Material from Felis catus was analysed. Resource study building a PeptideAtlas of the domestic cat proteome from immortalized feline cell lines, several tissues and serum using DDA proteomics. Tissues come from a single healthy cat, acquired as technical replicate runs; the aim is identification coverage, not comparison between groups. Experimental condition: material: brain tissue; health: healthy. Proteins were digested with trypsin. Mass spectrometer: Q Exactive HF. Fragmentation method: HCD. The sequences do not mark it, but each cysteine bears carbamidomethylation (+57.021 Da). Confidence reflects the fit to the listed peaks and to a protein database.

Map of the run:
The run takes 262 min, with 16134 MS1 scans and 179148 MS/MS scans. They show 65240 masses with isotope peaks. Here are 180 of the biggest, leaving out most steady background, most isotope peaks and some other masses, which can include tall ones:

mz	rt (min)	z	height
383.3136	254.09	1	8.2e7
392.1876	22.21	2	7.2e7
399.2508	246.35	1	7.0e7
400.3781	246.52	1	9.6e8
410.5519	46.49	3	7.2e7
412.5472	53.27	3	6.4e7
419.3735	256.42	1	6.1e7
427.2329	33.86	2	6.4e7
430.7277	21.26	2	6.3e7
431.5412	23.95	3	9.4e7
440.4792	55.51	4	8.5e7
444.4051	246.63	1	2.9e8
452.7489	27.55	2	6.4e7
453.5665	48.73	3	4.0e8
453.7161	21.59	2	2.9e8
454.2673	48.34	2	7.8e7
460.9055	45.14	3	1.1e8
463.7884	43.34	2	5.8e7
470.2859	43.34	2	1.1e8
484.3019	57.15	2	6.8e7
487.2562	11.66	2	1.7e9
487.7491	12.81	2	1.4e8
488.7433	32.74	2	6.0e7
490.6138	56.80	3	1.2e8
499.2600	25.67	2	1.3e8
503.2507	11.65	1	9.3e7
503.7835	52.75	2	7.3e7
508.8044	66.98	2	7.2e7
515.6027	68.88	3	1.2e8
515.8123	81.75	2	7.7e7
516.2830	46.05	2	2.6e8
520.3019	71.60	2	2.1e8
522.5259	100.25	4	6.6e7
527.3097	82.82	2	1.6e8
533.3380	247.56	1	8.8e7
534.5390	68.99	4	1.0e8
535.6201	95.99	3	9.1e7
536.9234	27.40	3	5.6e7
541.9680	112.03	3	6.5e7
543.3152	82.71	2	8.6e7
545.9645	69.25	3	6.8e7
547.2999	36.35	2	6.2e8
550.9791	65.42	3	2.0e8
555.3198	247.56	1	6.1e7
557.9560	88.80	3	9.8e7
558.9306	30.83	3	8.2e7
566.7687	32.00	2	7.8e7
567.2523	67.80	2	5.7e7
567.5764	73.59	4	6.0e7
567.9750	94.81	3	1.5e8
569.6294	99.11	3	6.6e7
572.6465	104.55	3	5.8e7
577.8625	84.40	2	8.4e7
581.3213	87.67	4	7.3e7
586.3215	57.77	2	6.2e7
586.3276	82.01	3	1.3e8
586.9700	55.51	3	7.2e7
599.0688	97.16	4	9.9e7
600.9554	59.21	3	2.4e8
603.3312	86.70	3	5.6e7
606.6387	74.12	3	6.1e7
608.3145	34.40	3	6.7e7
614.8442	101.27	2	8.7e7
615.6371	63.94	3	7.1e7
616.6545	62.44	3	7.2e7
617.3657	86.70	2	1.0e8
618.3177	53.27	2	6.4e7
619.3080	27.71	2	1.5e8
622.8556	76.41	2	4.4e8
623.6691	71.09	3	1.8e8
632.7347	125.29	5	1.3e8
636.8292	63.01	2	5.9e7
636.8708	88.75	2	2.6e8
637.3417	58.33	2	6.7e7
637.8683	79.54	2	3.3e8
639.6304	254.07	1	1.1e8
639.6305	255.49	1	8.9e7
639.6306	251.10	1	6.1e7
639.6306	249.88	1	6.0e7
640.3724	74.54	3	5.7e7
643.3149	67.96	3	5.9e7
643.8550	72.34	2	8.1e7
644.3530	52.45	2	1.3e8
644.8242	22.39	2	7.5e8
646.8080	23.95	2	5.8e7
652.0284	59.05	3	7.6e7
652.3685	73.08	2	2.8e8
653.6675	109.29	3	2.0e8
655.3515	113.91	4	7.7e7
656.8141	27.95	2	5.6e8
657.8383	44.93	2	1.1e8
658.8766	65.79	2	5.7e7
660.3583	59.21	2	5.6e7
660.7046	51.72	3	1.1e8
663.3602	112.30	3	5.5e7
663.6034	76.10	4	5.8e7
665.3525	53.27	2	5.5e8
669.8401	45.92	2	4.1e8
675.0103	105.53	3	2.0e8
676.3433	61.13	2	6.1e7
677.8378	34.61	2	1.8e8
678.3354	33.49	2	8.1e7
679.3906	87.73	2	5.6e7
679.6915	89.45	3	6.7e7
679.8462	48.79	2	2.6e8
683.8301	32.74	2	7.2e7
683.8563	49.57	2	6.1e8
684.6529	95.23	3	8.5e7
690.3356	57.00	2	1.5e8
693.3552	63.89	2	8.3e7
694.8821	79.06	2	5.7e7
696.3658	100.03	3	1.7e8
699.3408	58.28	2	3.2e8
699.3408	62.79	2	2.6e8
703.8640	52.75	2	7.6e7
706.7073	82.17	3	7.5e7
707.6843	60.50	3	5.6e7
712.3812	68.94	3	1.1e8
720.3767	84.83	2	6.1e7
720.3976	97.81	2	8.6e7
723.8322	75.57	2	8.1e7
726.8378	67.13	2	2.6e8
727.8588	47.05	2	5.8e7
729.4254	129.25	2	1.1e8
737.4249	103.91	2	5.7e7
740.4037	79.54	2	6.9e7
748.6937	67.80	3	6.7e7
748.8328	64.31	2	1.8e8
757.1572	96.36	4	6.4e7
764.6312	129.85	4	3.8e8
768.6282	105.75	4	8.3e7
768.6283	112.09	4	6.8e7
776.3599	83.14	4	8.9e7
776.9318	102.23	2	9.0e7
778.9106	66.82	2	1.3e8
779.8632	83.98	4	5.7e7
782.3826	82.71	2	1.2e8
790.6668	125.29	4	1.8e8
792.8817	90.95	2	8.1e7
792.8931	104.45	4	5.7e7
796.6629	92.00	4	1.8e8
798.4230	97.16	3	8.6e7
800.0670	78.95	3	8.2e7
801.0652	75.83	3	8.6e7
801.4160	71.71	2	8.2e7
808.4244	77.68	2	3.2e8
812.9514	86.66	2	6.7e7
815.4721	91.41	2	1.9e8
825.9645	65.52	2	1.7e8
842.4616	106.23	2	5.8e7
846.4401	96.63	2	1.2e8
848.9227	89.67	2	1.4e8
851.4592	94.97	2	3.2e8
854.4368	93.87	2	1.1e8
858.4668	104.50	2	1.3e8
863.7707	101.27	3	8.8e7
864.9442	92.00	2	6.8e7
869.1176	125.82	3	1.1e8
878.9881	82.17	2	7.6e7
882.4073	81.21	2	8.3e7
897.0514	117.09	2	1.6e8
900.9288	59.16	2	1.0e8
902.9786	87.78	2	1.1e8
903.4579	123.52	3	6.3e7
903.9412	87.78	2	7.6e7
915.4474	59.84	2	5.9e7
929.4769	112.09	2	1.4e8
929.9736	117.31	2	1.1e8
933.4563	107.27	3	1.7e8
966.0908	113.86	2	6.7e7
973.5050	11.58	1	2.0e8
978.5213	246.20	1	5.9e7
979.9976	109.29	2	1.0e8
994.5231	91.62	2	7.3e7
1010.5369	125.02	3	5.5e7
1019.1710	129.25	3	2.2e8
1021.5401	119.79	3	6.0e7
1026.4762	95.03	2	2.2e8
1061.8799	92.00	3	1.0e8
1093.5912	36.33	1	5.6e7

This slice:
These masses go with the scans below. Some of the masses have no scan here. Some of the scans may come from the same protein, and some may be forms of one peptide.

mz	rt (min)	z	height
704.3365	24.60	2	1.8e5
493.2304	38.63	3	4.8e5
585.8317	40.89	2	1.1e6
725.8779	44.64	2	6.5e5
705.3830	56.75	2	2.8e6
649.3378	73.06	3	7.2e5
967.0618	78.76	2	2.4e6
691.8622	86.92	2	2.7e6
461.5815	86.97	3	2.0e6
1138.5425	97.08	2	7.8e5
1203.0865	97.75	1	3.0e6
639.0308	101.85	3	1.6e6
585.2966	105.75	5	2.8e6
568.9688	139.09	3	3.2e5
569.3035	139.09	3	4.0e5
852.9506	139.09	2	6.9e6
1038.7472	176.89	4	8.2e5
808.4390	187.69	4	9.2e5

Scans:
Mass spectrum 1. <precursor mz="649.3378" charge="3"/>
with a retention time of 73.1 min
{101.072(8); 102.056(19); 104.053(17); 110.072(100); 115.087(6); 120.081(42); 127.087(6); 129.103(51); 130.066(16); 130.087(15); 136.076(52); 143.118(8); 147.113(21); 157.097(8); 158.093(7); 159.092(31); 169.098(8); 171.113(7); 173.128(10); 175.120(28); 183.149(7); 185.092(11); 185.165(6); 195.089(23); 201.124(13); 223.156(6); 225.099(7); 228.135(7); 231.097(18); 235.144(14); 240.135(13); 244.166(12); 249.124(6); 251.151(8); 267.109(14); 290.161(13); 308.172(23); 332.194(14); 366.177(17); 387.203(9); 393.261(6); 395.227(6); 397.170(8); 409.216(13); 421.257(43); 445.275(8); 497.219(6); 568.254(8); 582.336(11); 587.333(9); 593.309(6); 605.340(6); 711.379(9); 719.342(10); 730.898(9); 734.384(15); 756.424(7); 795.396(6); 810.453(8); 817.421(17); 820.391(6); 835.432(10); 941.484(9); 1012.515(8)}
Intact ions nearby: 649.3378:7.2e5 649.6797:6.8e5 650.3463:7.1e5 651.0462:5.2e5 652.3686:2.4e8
Annotated peaks:
y1 +K	147.11
y3 +NA	332.19
y4 +I	445.28
y5 +H	582.34
y6 +E	711.38
y7 +V	810.45
y8 +M	941.48
b2 +HG	195.09
b3 +L	308.17
b4 +L	421.26
b6 +PS	605.34
b7 +E	734.38
b8 +T	835.43
y1-H2O	129.10
y1-NH3	130.09
y2-NH3	201.12
b3-H2O	290.16
b6-H2O	587.33
b8-H2O	817.42
b8-H2O++	409.22
a4	393.26
int GL-CO	143.12
int PS-CO	157.10
int GL	171.11
int PS	185.09
int HI-CO	223.16
int IN	228.14
int ET	231.10
int HI	251.15
int EH	267.11
int VEH	366.18
int MVEH	497.22
Imm-E	102.06
Imm-M	104.05
Imm-H	110.07
Leading candidate: HGLLPSETVAMVEHINAK
Estimated probability: 99%

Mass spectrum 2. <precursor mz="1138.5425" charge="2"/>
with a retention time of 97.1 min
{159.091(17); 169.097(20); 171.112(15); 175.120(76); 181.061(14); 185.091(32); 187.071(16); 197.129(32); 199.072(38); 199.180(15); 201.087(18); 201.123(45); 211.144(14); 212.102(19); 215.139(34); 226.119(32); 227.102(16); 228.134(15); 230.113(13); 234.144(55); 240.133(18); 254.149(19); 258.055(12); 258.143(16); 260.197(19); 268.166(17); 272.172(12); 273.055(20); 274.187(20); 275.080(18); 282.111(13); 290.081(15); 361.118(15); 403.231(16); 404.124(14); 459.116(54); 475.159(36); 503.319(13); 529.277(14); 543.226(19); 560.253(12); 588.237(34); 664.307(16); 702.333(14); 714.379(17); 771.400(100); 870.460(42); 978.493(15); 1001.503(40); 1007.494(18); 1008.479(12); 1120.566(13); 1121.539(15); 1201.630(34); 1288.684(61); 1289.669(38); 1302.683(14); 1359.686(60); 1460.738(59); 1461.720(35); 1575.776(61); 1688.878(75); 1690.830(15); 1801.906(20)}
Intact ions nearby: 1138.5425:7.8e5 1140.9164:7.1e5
Annotated peaks:
y1 +R	175.12
y2 +V	274.19
y3 +E	403.23
y6 +PVD	714.38
y7 +G	771.40
y8 +V	870.46
y9 +M	1001.50
y11 +SL	1201.63
y12 +T	1302.68
y13 +G	1359.69
y14 +T	1460.74
y15 +D	1575.78
y16 +L	1688.88
y17 +I	1801.91
b3 +GGC	275.08
b4 +E	404.12
b5 +A	475.16
b6 +I	588.24
a6	560.25
int PV	197.13
int EA	201.09
int SL	201.12
int VGP	254.15
int CE	290.08
int CEA	361.12
Leading candidate: GGCEAILDTGTSLMVGPVDEVR
Estimated probability: 99%

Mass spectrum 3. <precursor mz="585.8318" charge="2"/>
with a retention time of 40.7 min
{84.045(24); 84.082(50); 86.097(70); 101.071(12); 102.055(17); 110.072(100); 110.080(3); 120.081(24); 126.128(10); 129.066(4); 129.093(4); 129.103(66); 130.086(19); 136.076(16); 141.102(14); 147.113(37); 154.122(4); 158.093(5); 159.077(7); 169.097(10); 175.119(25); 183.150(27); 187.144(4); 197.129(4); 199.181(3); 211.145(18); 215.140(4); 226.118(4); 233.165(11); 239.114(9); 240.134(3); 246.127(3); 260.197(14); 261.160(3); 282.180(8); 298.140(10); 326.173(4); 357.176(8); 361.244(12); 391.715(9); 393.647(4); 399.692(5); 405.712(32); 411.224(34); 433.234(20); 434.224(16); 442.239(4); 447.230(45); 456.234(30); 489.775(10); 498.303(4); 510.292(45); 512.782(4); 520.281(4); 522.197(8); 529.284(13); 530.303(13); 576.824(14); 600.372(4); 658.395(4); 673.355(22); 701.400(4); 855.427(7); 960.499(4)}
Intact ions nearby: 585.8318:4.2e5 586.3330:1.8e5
Annotated peaks:
y1 +R	175.12
y8	960.50
y9++ +P	529.28
b2 +LP	211.15
b3 +A	282.18
b4 +E	411.22
y1-NH3	158.09
y9-H2O++	520.28
b9-H2O++	489.78
a2	183.15
parent-H2O++	576.82
int PAE	298.14
Imm-E-H2O	84.05
Imm-K-NH3	84.08
Imm-L/I	86.10
Imm-E	102.06
Leading candidate: LPAELTKNER
Estimated probability: 40%
Other possibilities: something unlisted (60%)

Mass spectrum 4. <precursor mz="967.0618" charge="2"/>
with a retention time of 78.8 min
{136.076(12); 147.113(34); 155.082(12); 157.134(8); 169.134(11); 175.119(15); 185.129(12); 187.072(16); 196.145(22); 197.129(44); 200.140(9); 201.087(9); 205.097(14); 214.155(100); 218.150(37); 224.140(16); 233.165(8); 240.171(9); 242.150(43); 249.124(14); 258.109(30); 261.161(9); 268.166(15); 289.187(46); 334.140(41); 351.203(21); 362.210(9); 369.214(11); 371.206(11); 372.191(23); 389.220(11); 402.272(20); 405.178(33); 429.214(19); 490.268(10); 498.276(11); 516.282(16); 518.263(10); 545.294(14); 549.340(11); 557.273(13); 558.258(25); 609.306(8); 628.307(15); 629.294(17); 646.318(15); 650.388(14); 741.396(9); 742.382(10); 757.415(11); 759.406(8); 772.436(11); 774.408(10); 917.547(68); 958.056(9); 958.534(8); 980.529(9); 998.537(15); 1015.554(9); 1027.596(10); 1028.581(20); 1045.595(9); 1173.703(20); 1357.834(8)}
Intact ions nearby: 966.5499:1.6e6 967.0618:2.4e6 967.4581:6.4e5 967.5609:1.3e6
Annotated peaks:
y1 +K	147.11
y2 +A	218.15
y3 +A	289.19
y4 +I	402.27
y5 +F	549.34
y6 +T	650.39
y9 +PGI	917.55
y11 +KQ	1173.70
y13 +AI	1357.83
b2 +QI	242.15
b3 +F	389.22
b6 +GEA	646.32
b7 +I	759.41
b9 +KQ	1015.55
y2-H2O	200.14
y10-H2O	1027.60
y10-NH3	1028.58
b2-H2O	224.14
b3-H2O	371.21
b3-NH3	372.19
b4-NH3	429.21
b5-H2O	557.27
b5-NH3	558.26
b6-H2O	628.31
b6-NH3	629.29
b7-H2O	741.40
b7-NH3	742.38
b9-NH3	998.54
b14-NH3++	757.42
a2	214.16
int PG	155.08
int AI-CO	157.13
int AI	185.13
int GE	187.07
int EA	201.09
int FG	205.10
int IF-CO	233.17
int TF	249.12
int GEA	258.11
int IF	261.16
int PGI	268.17
int FGE	334.14
int ITF	362.21
int PGIT	369.21
int FGEA	405.18
int PGITF	516.28
Leading candidate: QIFGEAIKQPGITFIAAK picked at isotope +1
Estimated probability: 99%

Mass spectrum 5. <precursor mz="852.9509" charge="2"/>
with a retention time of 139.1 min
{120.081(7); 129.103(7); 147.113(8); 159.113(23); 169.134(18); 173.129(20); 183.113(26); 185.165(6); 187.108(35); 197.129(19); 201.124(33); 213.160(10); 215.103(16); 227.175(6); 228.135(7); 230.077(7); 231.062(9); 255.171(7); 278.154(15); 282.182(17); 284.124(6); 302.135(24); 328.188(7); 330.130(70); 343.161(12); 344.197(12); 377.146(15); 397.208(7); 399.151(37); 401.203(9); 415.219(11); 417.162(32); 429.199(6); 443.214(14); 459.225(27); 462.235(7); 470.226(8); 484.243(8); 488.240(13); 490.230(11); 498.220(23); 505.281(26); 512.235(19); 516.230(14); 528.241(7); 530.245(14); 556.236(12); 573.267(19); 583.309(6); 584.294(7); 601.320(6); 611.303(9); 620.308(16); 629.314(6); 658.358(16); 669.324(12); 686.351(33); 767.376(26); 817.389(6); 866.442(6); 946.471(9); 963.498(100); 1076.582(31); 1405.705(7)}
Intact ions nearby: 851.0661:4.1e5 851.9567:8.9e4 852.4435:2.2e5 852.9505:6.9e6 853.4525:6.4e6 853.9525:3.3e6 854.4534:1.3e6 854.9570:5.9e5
Annotated peaks:
y1 +K	147.11
y2 +M	278.15
y4 +NL	505.28
y5 +D	620.31
y6 +F	767.38
y7 +V	866.44
y8 +P	963.50
y9 +L	1076.58
y12 +DDV	1405.71
b2 +IS	201.12
b4 +VD	415.22
b5 +D	530.25
b6 +V	629.31
y1-H2O	129.10
y8-NH3	946.47
b2-H2O	183.11
b3-H2O	282.18
b4-H2O	397.21
b5-H2O	512.24
b6-H2O	611.30
a2	173.13
a6	601.32
int SVD-H2O	284.12
int SVD	302.14
int DVL	328.19
int VDD	330.13
int DNL	343.16
int PVF	344.20
int FDN	377.15
int SVDD	417.16
int VDDV	429.20
int DDVL	443.21
int PVFD	459.23
int FDNL	490.23
int PVFDN	573.27
int PVFDNL	686.35
Imm-F	120.08
Leading candidate: ISVDDVLPVFDNLMK
Estimated probability: 99%

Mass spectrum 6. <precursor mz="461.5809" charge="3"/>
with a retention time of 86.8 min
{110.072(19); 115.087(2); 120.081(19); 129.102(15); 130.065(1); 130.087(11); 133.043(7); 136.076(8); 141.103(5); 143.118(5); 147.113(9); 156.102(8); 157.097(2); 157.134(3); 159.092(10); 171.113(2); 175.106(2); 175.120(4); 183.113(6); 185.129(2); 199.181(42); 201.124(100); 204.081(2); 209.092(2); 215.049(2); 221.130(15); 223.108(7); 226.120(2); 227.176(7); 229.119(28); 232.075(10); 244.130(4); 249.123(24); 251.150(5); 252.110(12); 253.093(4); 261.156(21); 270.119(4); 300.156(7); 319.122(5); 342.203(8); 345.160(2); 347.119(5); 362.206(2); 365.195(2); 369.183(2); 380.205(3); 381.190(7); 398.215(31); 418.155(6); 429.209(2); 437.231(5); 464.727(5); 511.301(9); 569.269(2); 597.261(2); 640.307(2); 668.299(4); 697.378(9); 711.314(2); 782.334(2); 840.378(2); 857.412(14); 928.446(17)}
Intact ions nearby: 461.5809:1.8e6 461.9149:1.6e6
Annotated peaks:
y1 +K	147.11
y2 +N	261.16
y3 +H	398.22
y4 +L	511.30
y5 +W	697.38
y6 +C	857.41
y6++	429.21
y7 +A	928.45
y7++	464.73
b2 +LL	227.18
b3 +D	342.20
y1-H2O	129.10
y1-NH3	130.09
y2-NH3	244.13
y3-H2O	380.21
y3-NH3	381.19
y6-NH3	840.38
a2	199.18
int DIA	300.16
int IAC	345.16
int LHN	365.20
int ACW	418.16
int WLH	437.23
int CWLH	597.26
Imm-H	110.07
Imm-C(cam)	133.04
Imm-W	159.09
Leading candidate: LLDIACWLHNK
Estimated probability: 99%

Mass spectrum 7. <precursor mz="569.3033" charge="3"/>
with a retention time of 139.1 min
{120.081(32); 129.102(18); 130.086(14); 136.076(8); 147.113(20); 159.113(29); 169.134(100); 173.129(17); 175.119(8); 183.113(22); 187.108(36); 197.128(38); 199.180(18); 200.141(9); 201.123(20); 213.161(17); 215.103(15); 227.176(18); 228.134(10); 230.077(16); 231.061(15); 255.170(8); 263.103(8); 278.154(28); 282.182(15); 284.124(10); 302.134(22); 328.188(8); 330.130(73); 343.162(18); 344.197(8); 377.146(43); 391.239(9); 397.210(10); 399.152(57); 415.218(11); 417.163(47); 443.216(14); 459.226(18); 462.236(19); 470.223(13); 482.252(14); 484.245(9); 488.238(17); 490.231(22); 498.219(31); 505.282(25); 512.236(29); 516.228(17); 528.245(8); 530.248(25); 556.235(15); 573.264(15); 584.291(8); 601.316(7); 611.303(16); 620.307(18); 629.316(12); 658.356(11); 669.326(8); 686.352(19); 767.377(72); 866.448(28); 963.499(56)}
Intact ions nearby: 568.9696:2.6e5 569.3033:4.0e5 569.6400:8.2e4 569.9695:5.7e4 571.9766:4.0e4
Annotated peaks:
y1 +K	147.11
y2 +M	278.15
y3 +L	391.24
y4 +N	505.28
y5 +D	620.31
y6 +F	767.38
y7 +V	866.45
y8 +P	963.50
y8++	482.25
b2 +IS	201.12
b4 +VD	415.22
b5 +D	530.25
b6 +V	629.32
y1-H2O	129.10
y1-NH3	130.09
b2-H2O	183.11
b3-H2O	282.18
b4-H2O	397.21
b5-H2O	512.24
b6-H2O	611.30
a2	173.13
int SVD-H2O	284.12
int SVD	302.13
int DVL	328.19
int VDD	330.13
int DNL	343.16
int PVF	344.20
int FDN	377.15
int SVDD	417.16
int DDVL	443.22
int PVFD	459.23
int FDNL	490.23
int PVFDN	573.26
int PVFDNL	686.35
Imm-F	120.08
Leading candidate: ISVDDVLPVFDNLMK picked at isotope +1
Estimated probability: 99%

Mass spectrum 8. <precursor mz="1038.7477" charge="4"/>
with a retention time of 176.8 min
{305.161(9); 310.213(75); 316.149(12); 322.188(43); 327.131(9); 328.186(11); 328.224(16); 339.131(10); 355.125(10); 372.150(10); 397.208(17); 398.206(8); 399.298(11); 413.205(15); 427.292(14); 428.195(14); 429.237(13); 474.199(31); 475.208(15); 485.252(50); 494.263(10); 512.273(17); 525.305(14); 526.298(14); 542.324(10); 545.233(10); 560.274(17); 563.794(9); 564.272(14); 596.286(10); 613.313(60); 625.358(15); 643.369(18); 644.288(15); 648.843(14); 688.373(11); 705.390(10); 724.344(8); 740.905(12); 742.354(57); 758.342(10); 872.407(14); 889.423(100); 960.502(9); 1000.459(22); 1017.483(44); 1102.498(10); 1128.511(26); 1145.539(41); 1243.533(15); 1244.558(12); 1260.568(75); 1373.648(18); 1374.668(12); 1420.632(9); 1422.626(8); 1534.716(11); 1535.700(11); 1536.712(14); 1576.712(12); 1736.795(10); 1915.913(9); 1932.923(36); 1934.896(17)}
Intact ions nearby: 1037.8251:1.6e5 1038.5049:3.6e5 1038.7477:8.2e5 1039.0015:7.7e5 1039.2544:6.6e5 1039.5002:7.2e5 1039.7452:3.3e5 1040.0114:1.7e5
Annotated peaks:
y2 +FR	322.19
y3 +Y	485.25
y4 +Q	613.31
y5 +E	742.35
y6 +F	889.42
y7 +Q	1017.48
y8 +Q	1145.54
y9 +D	1260.57
y10 +I	1373.65
y11 +Y	1536.71
y13 +AE	1736.80
y15 +PV	1932.92
b3 +LTI	328.22
b4 +V	427.29
b5 +D	542.32
b6 +T	643.37
y2-NH3	305.16
y4-NH3	596.29
y5-H2O	724.34
y7-NH3	1000.46
y8-NH3	1128.51
y8-H2O++	564.27
y9-NH3	1243.53
b3-H2O	310.21
b6-H2O	625.36
a4	399.30
int VDT	316.15
int IVD	328.19
int DQQ	372.15
int PVAE	397.21
int VDTP	413.21
int TIVD	429.24
int PGFGD	474.20
int PGFGDA	545.23
int PVAEY	560.27
Leading candidate: LTIVDTPGFGDAVNNTECWKPVAEYIDQQFEQYFR picked at isotope +1
Estimated probability: 65%
Other possibilities: LTIVDTPGFGDAVN[Deamidated]NTECWKPVAEYIDQQFEQYFR (10%); LTIVDTPGFGDAVNN[Deamidated]TECWKPVAEYIDQQFEQYFR (10%); something unlisted (15%)

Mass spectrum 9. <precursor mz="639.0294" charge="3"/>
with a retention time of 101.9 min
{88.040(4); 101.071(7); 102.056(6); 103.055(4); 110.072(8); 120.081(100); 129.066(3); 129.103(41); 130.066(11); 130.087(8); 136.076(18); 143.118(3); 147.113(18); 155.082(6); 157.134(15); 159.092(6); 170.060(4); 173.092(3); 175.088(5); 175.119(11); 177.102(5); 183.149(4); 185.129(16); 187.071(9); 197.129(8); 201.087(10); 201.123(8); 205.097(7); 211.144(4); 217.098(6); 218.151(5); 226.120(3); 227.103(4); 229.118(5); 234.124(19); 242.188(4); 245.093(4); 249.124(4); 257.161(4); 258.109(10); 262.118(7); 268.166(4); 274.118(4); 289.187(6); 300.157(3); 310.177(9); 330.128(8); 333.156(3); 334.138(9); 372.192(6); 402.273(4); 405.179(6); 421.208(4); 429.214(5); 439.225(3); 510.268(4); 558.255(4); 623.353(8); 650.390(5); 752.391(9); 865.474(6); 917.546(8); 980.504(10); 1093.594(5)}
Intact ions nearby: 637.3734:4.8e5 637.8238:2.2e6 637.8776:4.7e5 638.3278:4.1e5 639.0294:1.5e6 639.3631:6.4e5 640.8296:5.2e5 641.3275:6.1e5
Annotated peaks:
y1 +K	147.11
y2 +A	218.15
y3 +A	289.19
y4 +I	402.27
y6 +TF	650.39
y9 +PGI	917.55
b3 +[Gln->pyro-Glu]-QIF	372.19
b4 +G	429.21
b5 +E	558.26
y1-H2O	129.10
y1-NH3	130.09
y2-NH3	201.12
a2	197.13
int GEA	258.11
int PGI	268.17
int FGE	334.14
int FGEA	405.18
Imm-Q	101.07
Imm-E	102.06
Imm-F	120.08
Leading candidate: [Gln->pyro-Glu]-QIFGEAIKQPGITFIAAK
Estimated probability: 99%
Likely also present: LALDLEIATYR [z=2] - y1 175.12, b2 185.13, y4 510.27, y5 623.35, y6 752.39, y7 865.47, y8 980.50, y9 1093.59

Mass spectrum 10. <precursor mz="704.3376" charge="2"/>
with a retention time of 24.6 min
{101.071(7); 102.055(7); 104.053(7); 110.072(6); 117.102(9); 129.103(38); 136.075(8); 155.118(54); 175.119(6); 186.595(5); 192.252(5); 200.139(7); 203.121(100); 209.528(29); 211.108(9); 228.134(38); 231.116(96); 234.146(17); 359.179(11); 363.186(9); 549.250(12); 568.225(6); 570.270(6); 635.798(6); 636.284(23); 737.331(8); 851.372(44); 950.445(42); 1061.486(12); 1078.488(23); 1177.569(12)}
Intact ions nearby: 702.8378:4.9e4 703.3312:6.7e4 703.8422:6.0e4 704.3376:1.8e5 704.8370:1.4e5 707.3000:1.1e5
Annotated peaks:
y2 +SK	234.15
y3 +E	363.19
y5 +GE	549.25
y6 +S	636.28
y7 +T	737.33
y8 +N	851.37
y9 +V	950.45
y10 +Q	1078.49
y11 +V	1177.57
b2 +VM	231.12
y1-H2O	129.10
y10-NH3	1061.49
a2	203.12
int VQ-CO	200.14
int VQ	228.13
Imm-Q	101.07
Imm-E	102.06
Imm-M	104.05
Leading candidate: VMVQVNTSGEESK
Estimated probability: 99%

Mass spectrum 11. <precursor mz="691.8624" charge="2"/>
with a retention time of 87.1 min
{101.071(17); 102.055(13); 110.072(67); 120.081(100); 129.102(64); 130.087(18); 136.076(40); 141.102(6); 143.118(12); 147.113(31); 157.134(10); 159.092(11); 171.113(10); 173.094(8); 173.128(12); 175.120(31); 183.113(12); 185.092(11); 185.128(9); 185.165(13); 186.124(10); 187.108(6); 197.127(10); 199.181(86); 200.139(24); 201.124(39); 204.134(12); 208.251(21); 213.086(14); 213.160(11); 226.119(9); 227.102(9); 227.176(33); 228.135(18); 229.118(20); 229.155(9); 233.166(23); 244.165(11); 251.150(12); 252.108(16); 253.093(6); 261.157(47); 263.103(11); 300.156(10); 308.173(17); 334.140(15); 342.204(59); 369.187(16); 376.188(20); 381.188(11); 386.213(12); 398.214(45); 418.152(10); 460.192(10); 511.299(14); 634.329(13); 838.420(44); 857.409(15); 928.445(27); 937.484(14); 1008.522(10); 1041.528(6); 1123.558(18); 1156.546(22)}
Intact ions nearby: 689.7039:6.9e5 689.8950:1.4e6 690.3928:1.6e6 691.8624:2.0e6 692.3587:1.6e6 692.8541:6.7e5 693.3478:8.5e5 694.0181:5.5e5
Same neutral mass as scan 6, in a different charge state and at about the same time. Recurring here: that scan's b2, b3, y1, y2, y3, y4, y6 and y7.
Annotated peaks:
y1 +K	147.11
y2 +N	261.16
y3 +H	398.21
y4 +L	511.30
y6 +CW	857.41
y7 +A	928.45
y8 +I	1041.53
y9 +D	1156.55
b2 +LL	227.18
b3 +D	342.20
y1-H2O	129.10
y1-NH3	130.09
y3-NH3	381.19
a2	199.18
int DIA	300.16
int ACW	418.15
Imm-H	110.07
Imm-W	159.09
Leading candidate: LLDIACWLHNK
Estimated probability: 99%

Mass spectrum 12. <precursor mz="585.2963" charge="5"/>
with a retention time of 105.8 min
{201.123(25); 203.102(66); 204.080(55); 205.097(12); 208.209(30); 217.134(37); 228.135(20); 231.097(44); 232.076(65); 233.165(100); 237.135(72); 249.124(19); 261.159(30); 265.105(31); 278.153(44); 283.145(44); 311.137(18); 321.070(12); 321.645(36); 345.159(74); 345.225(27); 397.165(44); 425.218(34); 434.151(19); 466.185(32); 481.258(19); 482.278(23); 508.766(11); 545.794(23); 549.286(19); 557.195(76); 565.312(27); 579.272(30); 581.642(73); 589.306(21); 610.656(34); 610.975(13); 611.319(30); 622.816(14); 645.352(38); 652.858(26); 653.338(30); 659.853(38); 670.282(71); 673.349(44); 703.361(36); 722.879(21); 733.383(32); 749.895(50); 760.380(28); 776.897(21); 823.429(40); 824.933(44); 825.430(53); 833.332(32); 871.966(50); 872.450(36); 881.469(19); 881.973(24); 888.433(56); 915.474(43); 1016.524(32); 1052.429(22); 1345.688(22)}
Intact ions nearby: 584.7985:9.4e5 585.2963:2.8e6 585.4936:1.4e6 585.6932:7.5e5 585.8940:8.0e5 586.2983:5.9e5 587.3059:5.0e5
Annotated peaks:
y2 +MK	278.15
y3 +F	425.22
y5 +VE	653.34
y11++	652.86
y12+++ +H	481.26
y13++ +G	749.90
y14++ +F	823.43
y14+++	549.29
y15++ +P	871.97
y15+++	581.64
y16++ +S	915.47
y16+++	610.66
b2 +VH	237.14
b3 +C	397.17
b4 +C	557.20
b5 +L	670.28
b6 +Y	833.33
int CCL	434.15
Leading candidate: VHCCLYFISPFGHGLRPLDVEFMK
Estimated probability: 99%

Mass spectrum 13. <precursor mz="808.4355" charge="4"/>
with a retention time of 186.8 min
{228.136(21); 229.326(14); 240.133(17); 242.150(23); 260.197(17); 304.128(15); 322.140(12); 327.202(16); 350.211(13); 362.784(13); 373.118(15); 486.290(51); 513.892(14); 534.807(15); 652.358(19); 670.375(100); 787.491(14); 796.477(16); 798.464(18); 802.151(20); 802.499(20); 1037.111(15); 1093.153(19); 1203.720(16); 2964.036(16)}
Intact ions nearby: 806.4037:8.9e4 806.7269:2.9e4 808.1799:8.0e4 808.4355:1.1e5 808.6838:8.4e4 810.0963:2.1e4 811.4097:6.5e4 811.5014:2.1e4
Annotated peaks:
y2 +LK	260.20
y4 +PE	486.29
y6 +PS	670.38
y7 +K	798.46
b3 +YGT	322.14
y6-H2O	652.36
b3-H2O	304.13
int LQ	242.15
Leading candidate: YGTECTLGYLDLLEHVLVILQKPSPELK picked at isotope +2
Estimated probability: 35%
Other possibilities: YGTECTLGYLDLLEHVLVILQ[Deamidated]KPSPELK picked at isotope +1 (25%); something unlisted (40%)
Deamidation and a 13C precursor both add about 1 Da.

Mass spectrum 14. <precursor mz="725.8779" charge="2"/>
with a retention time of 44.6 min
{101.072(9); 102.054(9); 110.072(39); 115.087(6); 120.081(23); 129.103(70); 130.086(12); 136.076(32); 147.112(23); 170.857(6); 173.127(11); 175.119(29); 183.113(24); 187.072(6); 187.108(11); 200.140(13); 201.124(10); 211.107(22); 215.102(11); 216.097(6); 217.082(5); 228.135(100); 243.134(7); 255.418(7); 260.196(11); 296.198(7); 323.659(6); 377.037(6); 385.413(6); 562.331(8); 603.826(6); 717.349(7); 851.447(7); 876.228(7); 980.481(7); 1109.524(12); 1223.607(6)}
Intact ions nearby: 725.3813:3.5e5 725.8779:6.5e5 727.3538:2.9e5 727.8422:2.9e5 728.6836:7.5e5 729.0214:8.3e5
Annotated peaks: nothing assigned
Leading candidate: unidentified

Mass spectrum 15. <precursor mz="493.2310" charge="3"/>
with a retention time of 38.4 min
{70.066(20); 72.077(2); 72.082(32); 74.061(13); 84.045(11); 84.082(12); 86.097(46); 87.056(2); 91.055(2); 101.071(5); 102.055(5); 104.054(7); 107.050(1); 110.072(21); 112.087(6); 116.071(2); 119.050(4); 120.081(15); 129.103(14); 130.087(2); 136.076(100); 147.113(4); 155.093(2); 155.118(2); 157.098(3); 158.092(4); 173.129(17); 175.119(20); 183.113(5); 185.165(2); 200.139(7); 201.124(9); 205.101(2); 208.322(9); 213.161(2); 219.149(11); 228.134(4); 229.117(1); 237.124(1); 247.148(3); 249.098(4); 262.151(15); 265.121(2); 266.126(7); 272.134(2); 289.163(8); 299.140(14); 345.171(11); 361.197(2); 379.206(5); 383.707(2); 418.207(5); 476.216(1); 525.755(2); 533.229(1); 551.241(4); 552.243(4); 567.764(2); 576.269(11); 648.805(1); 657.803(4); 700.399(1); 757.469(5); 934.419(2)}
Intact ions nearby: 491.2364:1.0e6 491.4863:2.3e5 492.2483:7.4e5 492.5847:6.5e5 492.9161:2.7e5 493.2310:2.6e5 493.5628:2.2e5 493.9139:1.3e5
Annotated peaks:
y1 +R	175.12
y2 +N	289.16
y3 +E	418.21
y4 +D	533.23
y5++ +R	345.17
y7++ +FD	476.22
y8++ +V	525.76
y9++ +T	576.27
y10++ +Y	657.80
y1-NH3	158.09
y2-NH3	272.13
y7-NH3	934.42
y9-NH3++	567.76
y10-H2O++	648.81
a2	299.14
int TV-CO	173.13
int TV-H2O	183.11
int TV	201.12
int YT-CO	237.12
int YT	265.12
Imm-V	72.08
Imm-T	74.06
Imm-E-H2O	84.05
Imm-N	87.06
Imm-E	102.06
Imm-R-NH3	112.09
Imm-F	120.08
Imm-Y	136.08
Leading candidate: YYTVFDRDENR
Estimated probability: 99%

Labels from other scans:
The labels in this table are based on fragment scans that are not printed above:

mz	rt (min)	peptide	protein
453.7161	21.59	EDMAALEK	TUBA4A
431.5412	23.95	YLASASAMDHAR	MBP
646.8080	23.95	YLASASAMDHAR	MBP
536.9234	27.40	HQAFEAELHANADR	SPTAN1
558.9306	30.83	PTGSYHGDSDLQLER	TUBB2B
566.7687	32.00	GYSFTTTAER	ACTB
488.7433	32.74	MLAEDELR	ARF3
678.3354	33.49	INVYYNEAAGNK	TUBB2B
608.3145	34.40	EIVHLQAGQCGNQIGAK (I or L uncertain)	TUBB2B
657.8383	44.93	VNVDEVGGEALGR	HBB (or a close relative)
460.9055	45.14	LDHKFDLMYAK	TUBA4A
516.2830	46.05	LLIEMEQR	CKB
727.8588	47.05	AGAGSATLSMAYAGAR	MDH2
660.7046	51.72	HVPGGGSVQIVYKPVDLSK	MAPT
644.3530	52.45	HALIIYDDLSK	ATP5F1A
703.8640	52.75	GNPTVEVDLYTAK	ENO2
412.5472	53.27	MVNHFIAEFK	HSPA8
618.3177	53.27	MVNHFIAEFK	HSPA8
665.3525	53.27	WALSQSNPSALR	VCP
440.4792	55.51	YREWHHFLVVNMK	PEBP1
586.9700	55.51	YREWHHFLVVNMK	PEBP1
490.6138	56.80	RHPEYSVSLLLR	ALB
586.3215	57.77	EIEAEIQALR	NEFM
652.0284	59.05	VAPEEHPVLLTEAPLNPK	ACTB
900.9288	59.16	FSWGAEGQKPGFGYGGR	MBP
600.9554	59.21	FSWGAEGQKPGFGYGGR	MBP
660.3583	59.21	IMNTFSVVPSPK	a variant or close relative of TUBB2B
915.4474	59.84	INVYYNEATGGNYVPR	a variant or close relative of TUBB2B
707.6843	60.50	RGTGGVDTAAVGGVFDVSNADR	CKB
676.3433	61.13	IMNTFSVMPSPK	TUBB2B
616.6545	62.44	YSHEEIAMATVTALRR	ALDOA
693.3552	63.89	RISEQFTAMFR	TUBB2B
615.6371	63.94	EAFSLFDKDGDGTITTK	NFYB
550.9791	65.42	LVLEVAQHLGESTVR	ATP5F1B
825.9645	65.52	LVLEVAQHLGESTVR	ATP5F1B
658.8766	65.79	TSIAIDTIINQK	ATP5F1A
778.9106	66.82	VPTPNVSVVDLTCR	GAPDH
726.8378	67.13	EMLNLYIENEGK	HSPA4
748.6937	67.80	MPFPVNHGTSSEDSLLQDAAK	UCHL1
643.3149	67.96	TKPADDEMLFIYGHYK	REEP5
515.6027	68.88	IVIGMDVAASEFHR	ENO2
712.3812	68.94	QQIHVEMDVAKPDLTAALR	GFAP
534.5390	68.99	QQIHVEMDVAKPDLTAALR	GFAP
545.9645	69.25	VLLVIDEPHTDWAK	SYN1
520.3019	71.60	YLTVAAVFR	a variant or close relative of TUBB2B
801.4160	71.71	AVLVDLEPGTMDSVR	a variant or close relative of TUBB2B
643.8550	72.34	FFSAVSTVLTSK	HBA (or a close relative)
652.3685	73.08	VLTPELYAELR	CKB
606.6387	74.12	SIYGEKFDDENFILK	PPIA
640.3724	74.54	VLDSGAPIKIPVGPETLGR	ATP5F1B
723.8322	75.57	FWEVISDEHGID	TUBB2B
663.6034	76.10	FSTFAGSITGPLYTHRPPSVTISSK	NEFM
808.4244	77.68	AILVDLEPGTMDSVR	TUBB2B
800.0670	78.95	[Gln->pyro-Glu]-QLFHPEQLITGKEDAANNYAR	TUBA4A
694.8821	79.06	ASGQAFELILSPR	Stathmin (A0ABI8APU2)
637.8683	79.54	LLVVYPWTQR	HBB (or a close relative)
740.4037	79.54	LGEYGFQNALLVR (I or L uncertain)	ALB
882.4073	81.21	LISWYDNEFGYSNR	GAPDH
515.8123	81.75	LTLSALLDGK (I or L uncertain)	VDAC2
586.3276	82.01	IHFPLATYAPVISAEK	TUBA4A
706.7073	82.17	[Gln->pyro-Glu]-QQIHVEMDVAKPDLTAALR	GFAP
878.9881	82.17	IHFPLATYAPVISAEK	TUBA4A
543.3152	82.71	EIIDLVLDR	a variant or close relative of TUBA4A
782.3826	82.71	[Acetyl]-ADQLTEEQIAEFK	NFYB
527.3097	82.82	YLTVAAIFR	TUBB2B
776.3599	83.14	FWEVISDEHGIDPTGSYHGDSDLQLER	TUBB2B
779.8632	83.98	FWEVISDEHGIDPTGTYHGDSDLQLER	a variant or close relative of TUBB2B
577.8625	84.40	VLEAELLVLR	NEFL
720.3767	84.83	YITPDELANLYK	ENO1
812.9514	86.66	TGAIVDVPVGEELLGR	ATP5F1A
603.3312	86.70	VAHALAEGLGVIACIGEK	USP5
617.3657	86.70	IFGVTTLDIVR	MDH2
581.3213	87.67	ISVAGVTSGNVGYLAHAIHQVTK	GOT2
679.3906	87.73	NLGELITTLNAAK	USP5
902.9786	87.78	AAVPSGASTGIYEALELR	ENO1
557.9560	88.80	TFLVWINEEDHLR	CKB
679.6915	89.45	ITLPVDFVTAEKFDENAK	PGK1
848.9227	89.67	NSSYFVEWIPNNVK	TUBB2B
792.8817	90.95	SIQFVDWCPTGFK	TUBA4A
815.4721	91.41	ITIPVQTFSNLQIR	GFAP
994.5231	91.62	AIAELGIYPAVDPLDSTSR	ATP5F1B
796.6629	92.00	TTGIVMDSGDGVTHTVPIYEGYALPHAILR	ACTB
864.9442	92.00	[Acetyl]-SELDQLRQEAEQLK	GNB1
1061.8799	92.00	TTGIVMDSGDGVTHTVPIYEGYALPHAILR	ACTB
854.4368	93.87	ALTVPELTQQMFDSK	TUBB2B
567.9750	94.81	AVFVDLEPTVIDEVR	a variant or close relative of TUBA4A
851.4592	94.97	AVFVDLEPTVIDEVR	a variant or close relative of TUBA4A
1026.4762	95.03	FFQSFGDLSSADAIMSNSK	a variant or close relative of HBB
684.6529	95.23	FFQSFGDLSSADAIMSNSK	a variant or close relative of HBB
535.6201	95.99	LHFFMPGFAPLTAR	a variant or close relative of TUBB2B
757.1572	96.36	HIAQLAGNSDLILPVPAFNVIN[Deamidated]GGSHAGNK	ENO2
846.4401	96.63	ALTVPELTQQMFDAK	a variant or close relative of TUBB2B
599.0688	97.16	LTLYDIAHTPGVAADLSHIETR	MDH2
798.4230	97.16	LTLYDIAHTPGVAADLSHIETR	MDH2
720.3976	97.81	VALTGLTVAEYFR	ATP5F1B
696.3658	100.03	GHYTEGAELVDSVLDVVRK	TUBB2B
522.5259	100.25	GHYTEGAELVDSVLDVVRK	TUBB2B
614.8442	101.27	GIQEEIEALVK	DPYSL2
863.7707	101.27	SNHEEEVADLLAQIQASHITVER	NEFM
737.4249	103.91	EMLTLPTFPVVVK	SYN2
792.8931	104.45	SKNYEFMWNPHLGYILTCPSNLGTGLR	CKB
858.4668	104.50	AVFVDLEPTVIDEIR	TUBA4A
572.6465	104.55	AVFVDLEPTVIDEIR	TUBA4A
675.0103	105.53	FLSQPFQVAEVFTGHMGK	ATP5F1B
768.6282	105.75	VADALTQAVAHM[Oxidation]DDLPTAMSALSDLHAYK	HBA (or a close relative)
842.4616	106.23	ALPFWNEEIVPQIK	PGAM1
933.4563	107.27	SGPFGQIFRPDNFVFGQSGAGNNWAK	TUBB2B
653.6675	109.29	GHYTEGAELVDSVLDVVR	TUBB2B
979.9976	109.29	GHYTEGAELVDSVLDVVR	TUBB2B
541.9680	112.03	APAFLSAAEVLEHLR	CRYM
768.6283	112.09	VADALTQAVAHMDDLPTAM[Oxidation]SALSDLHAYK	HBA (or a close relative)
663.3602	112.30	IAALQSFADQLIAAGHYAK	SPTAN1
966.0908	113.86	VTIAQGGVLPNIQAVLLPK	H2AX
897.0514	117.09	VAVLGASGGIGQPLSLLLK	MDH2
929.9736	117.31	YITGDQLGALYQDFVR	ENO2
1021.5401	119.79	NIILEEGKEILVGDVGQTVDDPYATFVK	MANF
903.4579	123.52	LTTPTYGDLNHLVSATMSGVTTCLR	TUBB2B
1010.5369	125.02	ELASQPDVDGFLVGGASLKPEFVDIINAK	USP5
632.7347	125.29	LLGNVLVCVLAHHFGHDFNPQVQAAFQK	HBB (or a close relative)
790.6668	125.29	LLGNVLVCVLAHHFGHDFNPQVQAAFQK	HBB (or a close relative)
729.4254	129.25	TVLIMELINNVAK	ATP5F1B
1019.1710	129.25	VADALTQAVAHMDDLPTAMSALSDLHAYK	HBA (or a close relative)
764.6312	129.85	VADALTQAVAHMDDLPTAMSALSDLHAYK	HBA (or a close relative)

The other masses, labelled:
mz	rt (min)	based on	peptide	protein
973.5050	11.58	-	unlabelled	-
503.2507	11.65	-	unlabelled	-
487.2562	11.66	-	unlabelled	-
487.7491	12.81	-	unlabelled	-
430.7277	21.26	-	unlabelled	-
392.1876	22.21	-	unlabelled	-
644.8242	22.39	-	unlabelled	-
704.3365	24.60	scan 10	VMVQVNTSGEESK	PLPBP
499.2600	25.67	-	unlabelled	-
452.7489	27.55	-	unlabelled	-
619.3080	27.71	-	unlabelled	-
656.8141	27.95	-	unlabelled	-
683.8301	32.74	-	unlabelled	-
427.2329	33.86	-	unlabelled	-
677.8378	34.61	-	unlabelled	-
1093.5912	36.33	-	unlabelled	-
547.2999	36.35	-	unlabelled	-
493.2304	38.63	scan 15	YYTVFDRDENR	Cathepsin D (A0ABI7W5T3)
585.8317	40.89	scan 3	LPAELTKNER (only a guess)	ANKRD29, if the peptide is right
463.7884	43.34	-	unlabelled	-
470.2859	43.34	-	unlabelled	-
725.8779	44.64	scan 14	unlabelled	-
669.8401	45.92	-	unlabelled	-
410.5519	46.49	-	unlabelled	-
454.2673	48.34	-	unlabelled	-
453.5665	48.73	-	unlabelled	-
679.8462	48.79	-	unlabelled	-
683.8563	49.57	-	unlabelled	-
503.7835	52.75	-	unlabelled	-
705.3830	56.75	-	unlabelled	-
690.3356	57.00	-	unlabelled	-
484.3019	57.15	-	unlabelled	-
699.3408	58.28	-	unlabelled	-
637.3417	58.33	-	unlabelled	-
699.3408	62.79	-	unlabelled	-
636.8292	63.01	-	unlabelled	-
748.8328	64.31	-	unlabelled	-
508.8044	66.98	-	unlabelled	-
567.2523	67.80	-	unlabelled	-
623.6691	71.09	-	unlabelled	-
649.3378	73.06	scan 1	HGLLPSETVAMVEHINAK	PLPBP
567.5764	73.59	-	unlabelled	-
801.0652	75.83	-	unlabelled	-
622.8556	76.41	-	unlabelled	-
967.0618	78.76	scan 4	QIFGEAIKQPGITFIAAK picked at isotope +1	Cathepsin D (A0ABI7W5T3)
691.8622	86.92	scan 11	LLDIACWLHNK	Cathepsin D (A0ABI7W5T3)
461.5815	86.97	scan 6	LLDIACWLHNK	Cathepsin D (A0ABI7W5T3)
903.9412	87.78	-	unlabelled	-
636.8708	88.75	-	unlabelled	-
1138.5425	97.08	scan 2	GGCEAILDTGTSLMVGPVDEVR	Cathepsin D (A0ABI7W5T3)
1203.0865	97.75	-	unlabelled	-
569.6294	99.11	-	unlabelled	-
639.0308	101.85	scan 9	[Gln->pyro-Glu]-QIFGEAIKQPGITFIAAK	Cathepsin D (A0ABI7W5T3)
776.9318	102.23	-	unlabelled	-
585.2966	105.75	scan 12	VHCCLYFISPFGHGLRPLDVEFMK	Septin 4 (A0ABI7ZRM9)
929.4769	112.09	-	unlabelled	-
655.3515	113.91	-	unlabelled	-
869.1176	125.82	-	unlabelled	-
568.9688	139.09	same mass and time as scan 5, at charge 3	ISVDDVLPVFDNLMK	Cathepsin D (A0ABI7W5T3)
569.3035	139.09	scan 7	ISVDDVLPVFDNLMK picked at isotope +1	Cathepsin D (A0ABI7W5T3)
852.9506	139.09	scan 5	ISVDDVLPVFDNLMK	Cathepsin D (A0ABI7W5T3)
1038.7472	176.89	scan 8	LTIVDTPGFGDAVNNTECWKPVAEYIDQQFEQYFR picked at isotope +1 (modification uncertain)	Septin 4 (A0ABI7ZRM9)
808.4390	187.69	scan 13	YGTECTLGYLDLLEHVLVILQKPSPELK picked at isotope +2 (only a guess)	TLN2, if the peptide is right
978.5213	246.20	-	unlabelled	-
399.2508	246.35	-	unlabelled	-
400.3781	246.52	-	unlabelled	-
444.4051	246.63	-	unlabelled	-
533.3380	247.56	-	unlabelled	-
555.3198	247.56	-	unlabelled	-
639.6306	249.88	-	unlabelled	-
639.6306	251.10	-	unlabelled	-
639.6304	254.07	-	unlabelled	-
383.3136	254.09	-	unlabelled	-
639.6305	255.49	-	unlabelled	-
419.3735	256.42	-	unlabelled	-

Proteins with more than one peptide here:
- Scans 1 and 10: 2 peptides of Pyridoxal phosphate homeostasis protein (PLPBP, A0ABI7ZY91). These scans cover residues 206-236 of its 340 residues.
- Scans 2, 4, 5, 6, 7, 9, 11 and 15: 5 peptides of Cathepsin D (A0ABI7W5T3). These scans cover residues 113-123, 174-191, 203-217, 285-306 and 390-400 of its 409 residues.
- Scans 8 and 12: 2 peptides of Septin 4 (A0ABI7ZRM9). These scans cover residues 763-797 and 812-835 of its 1037 residues.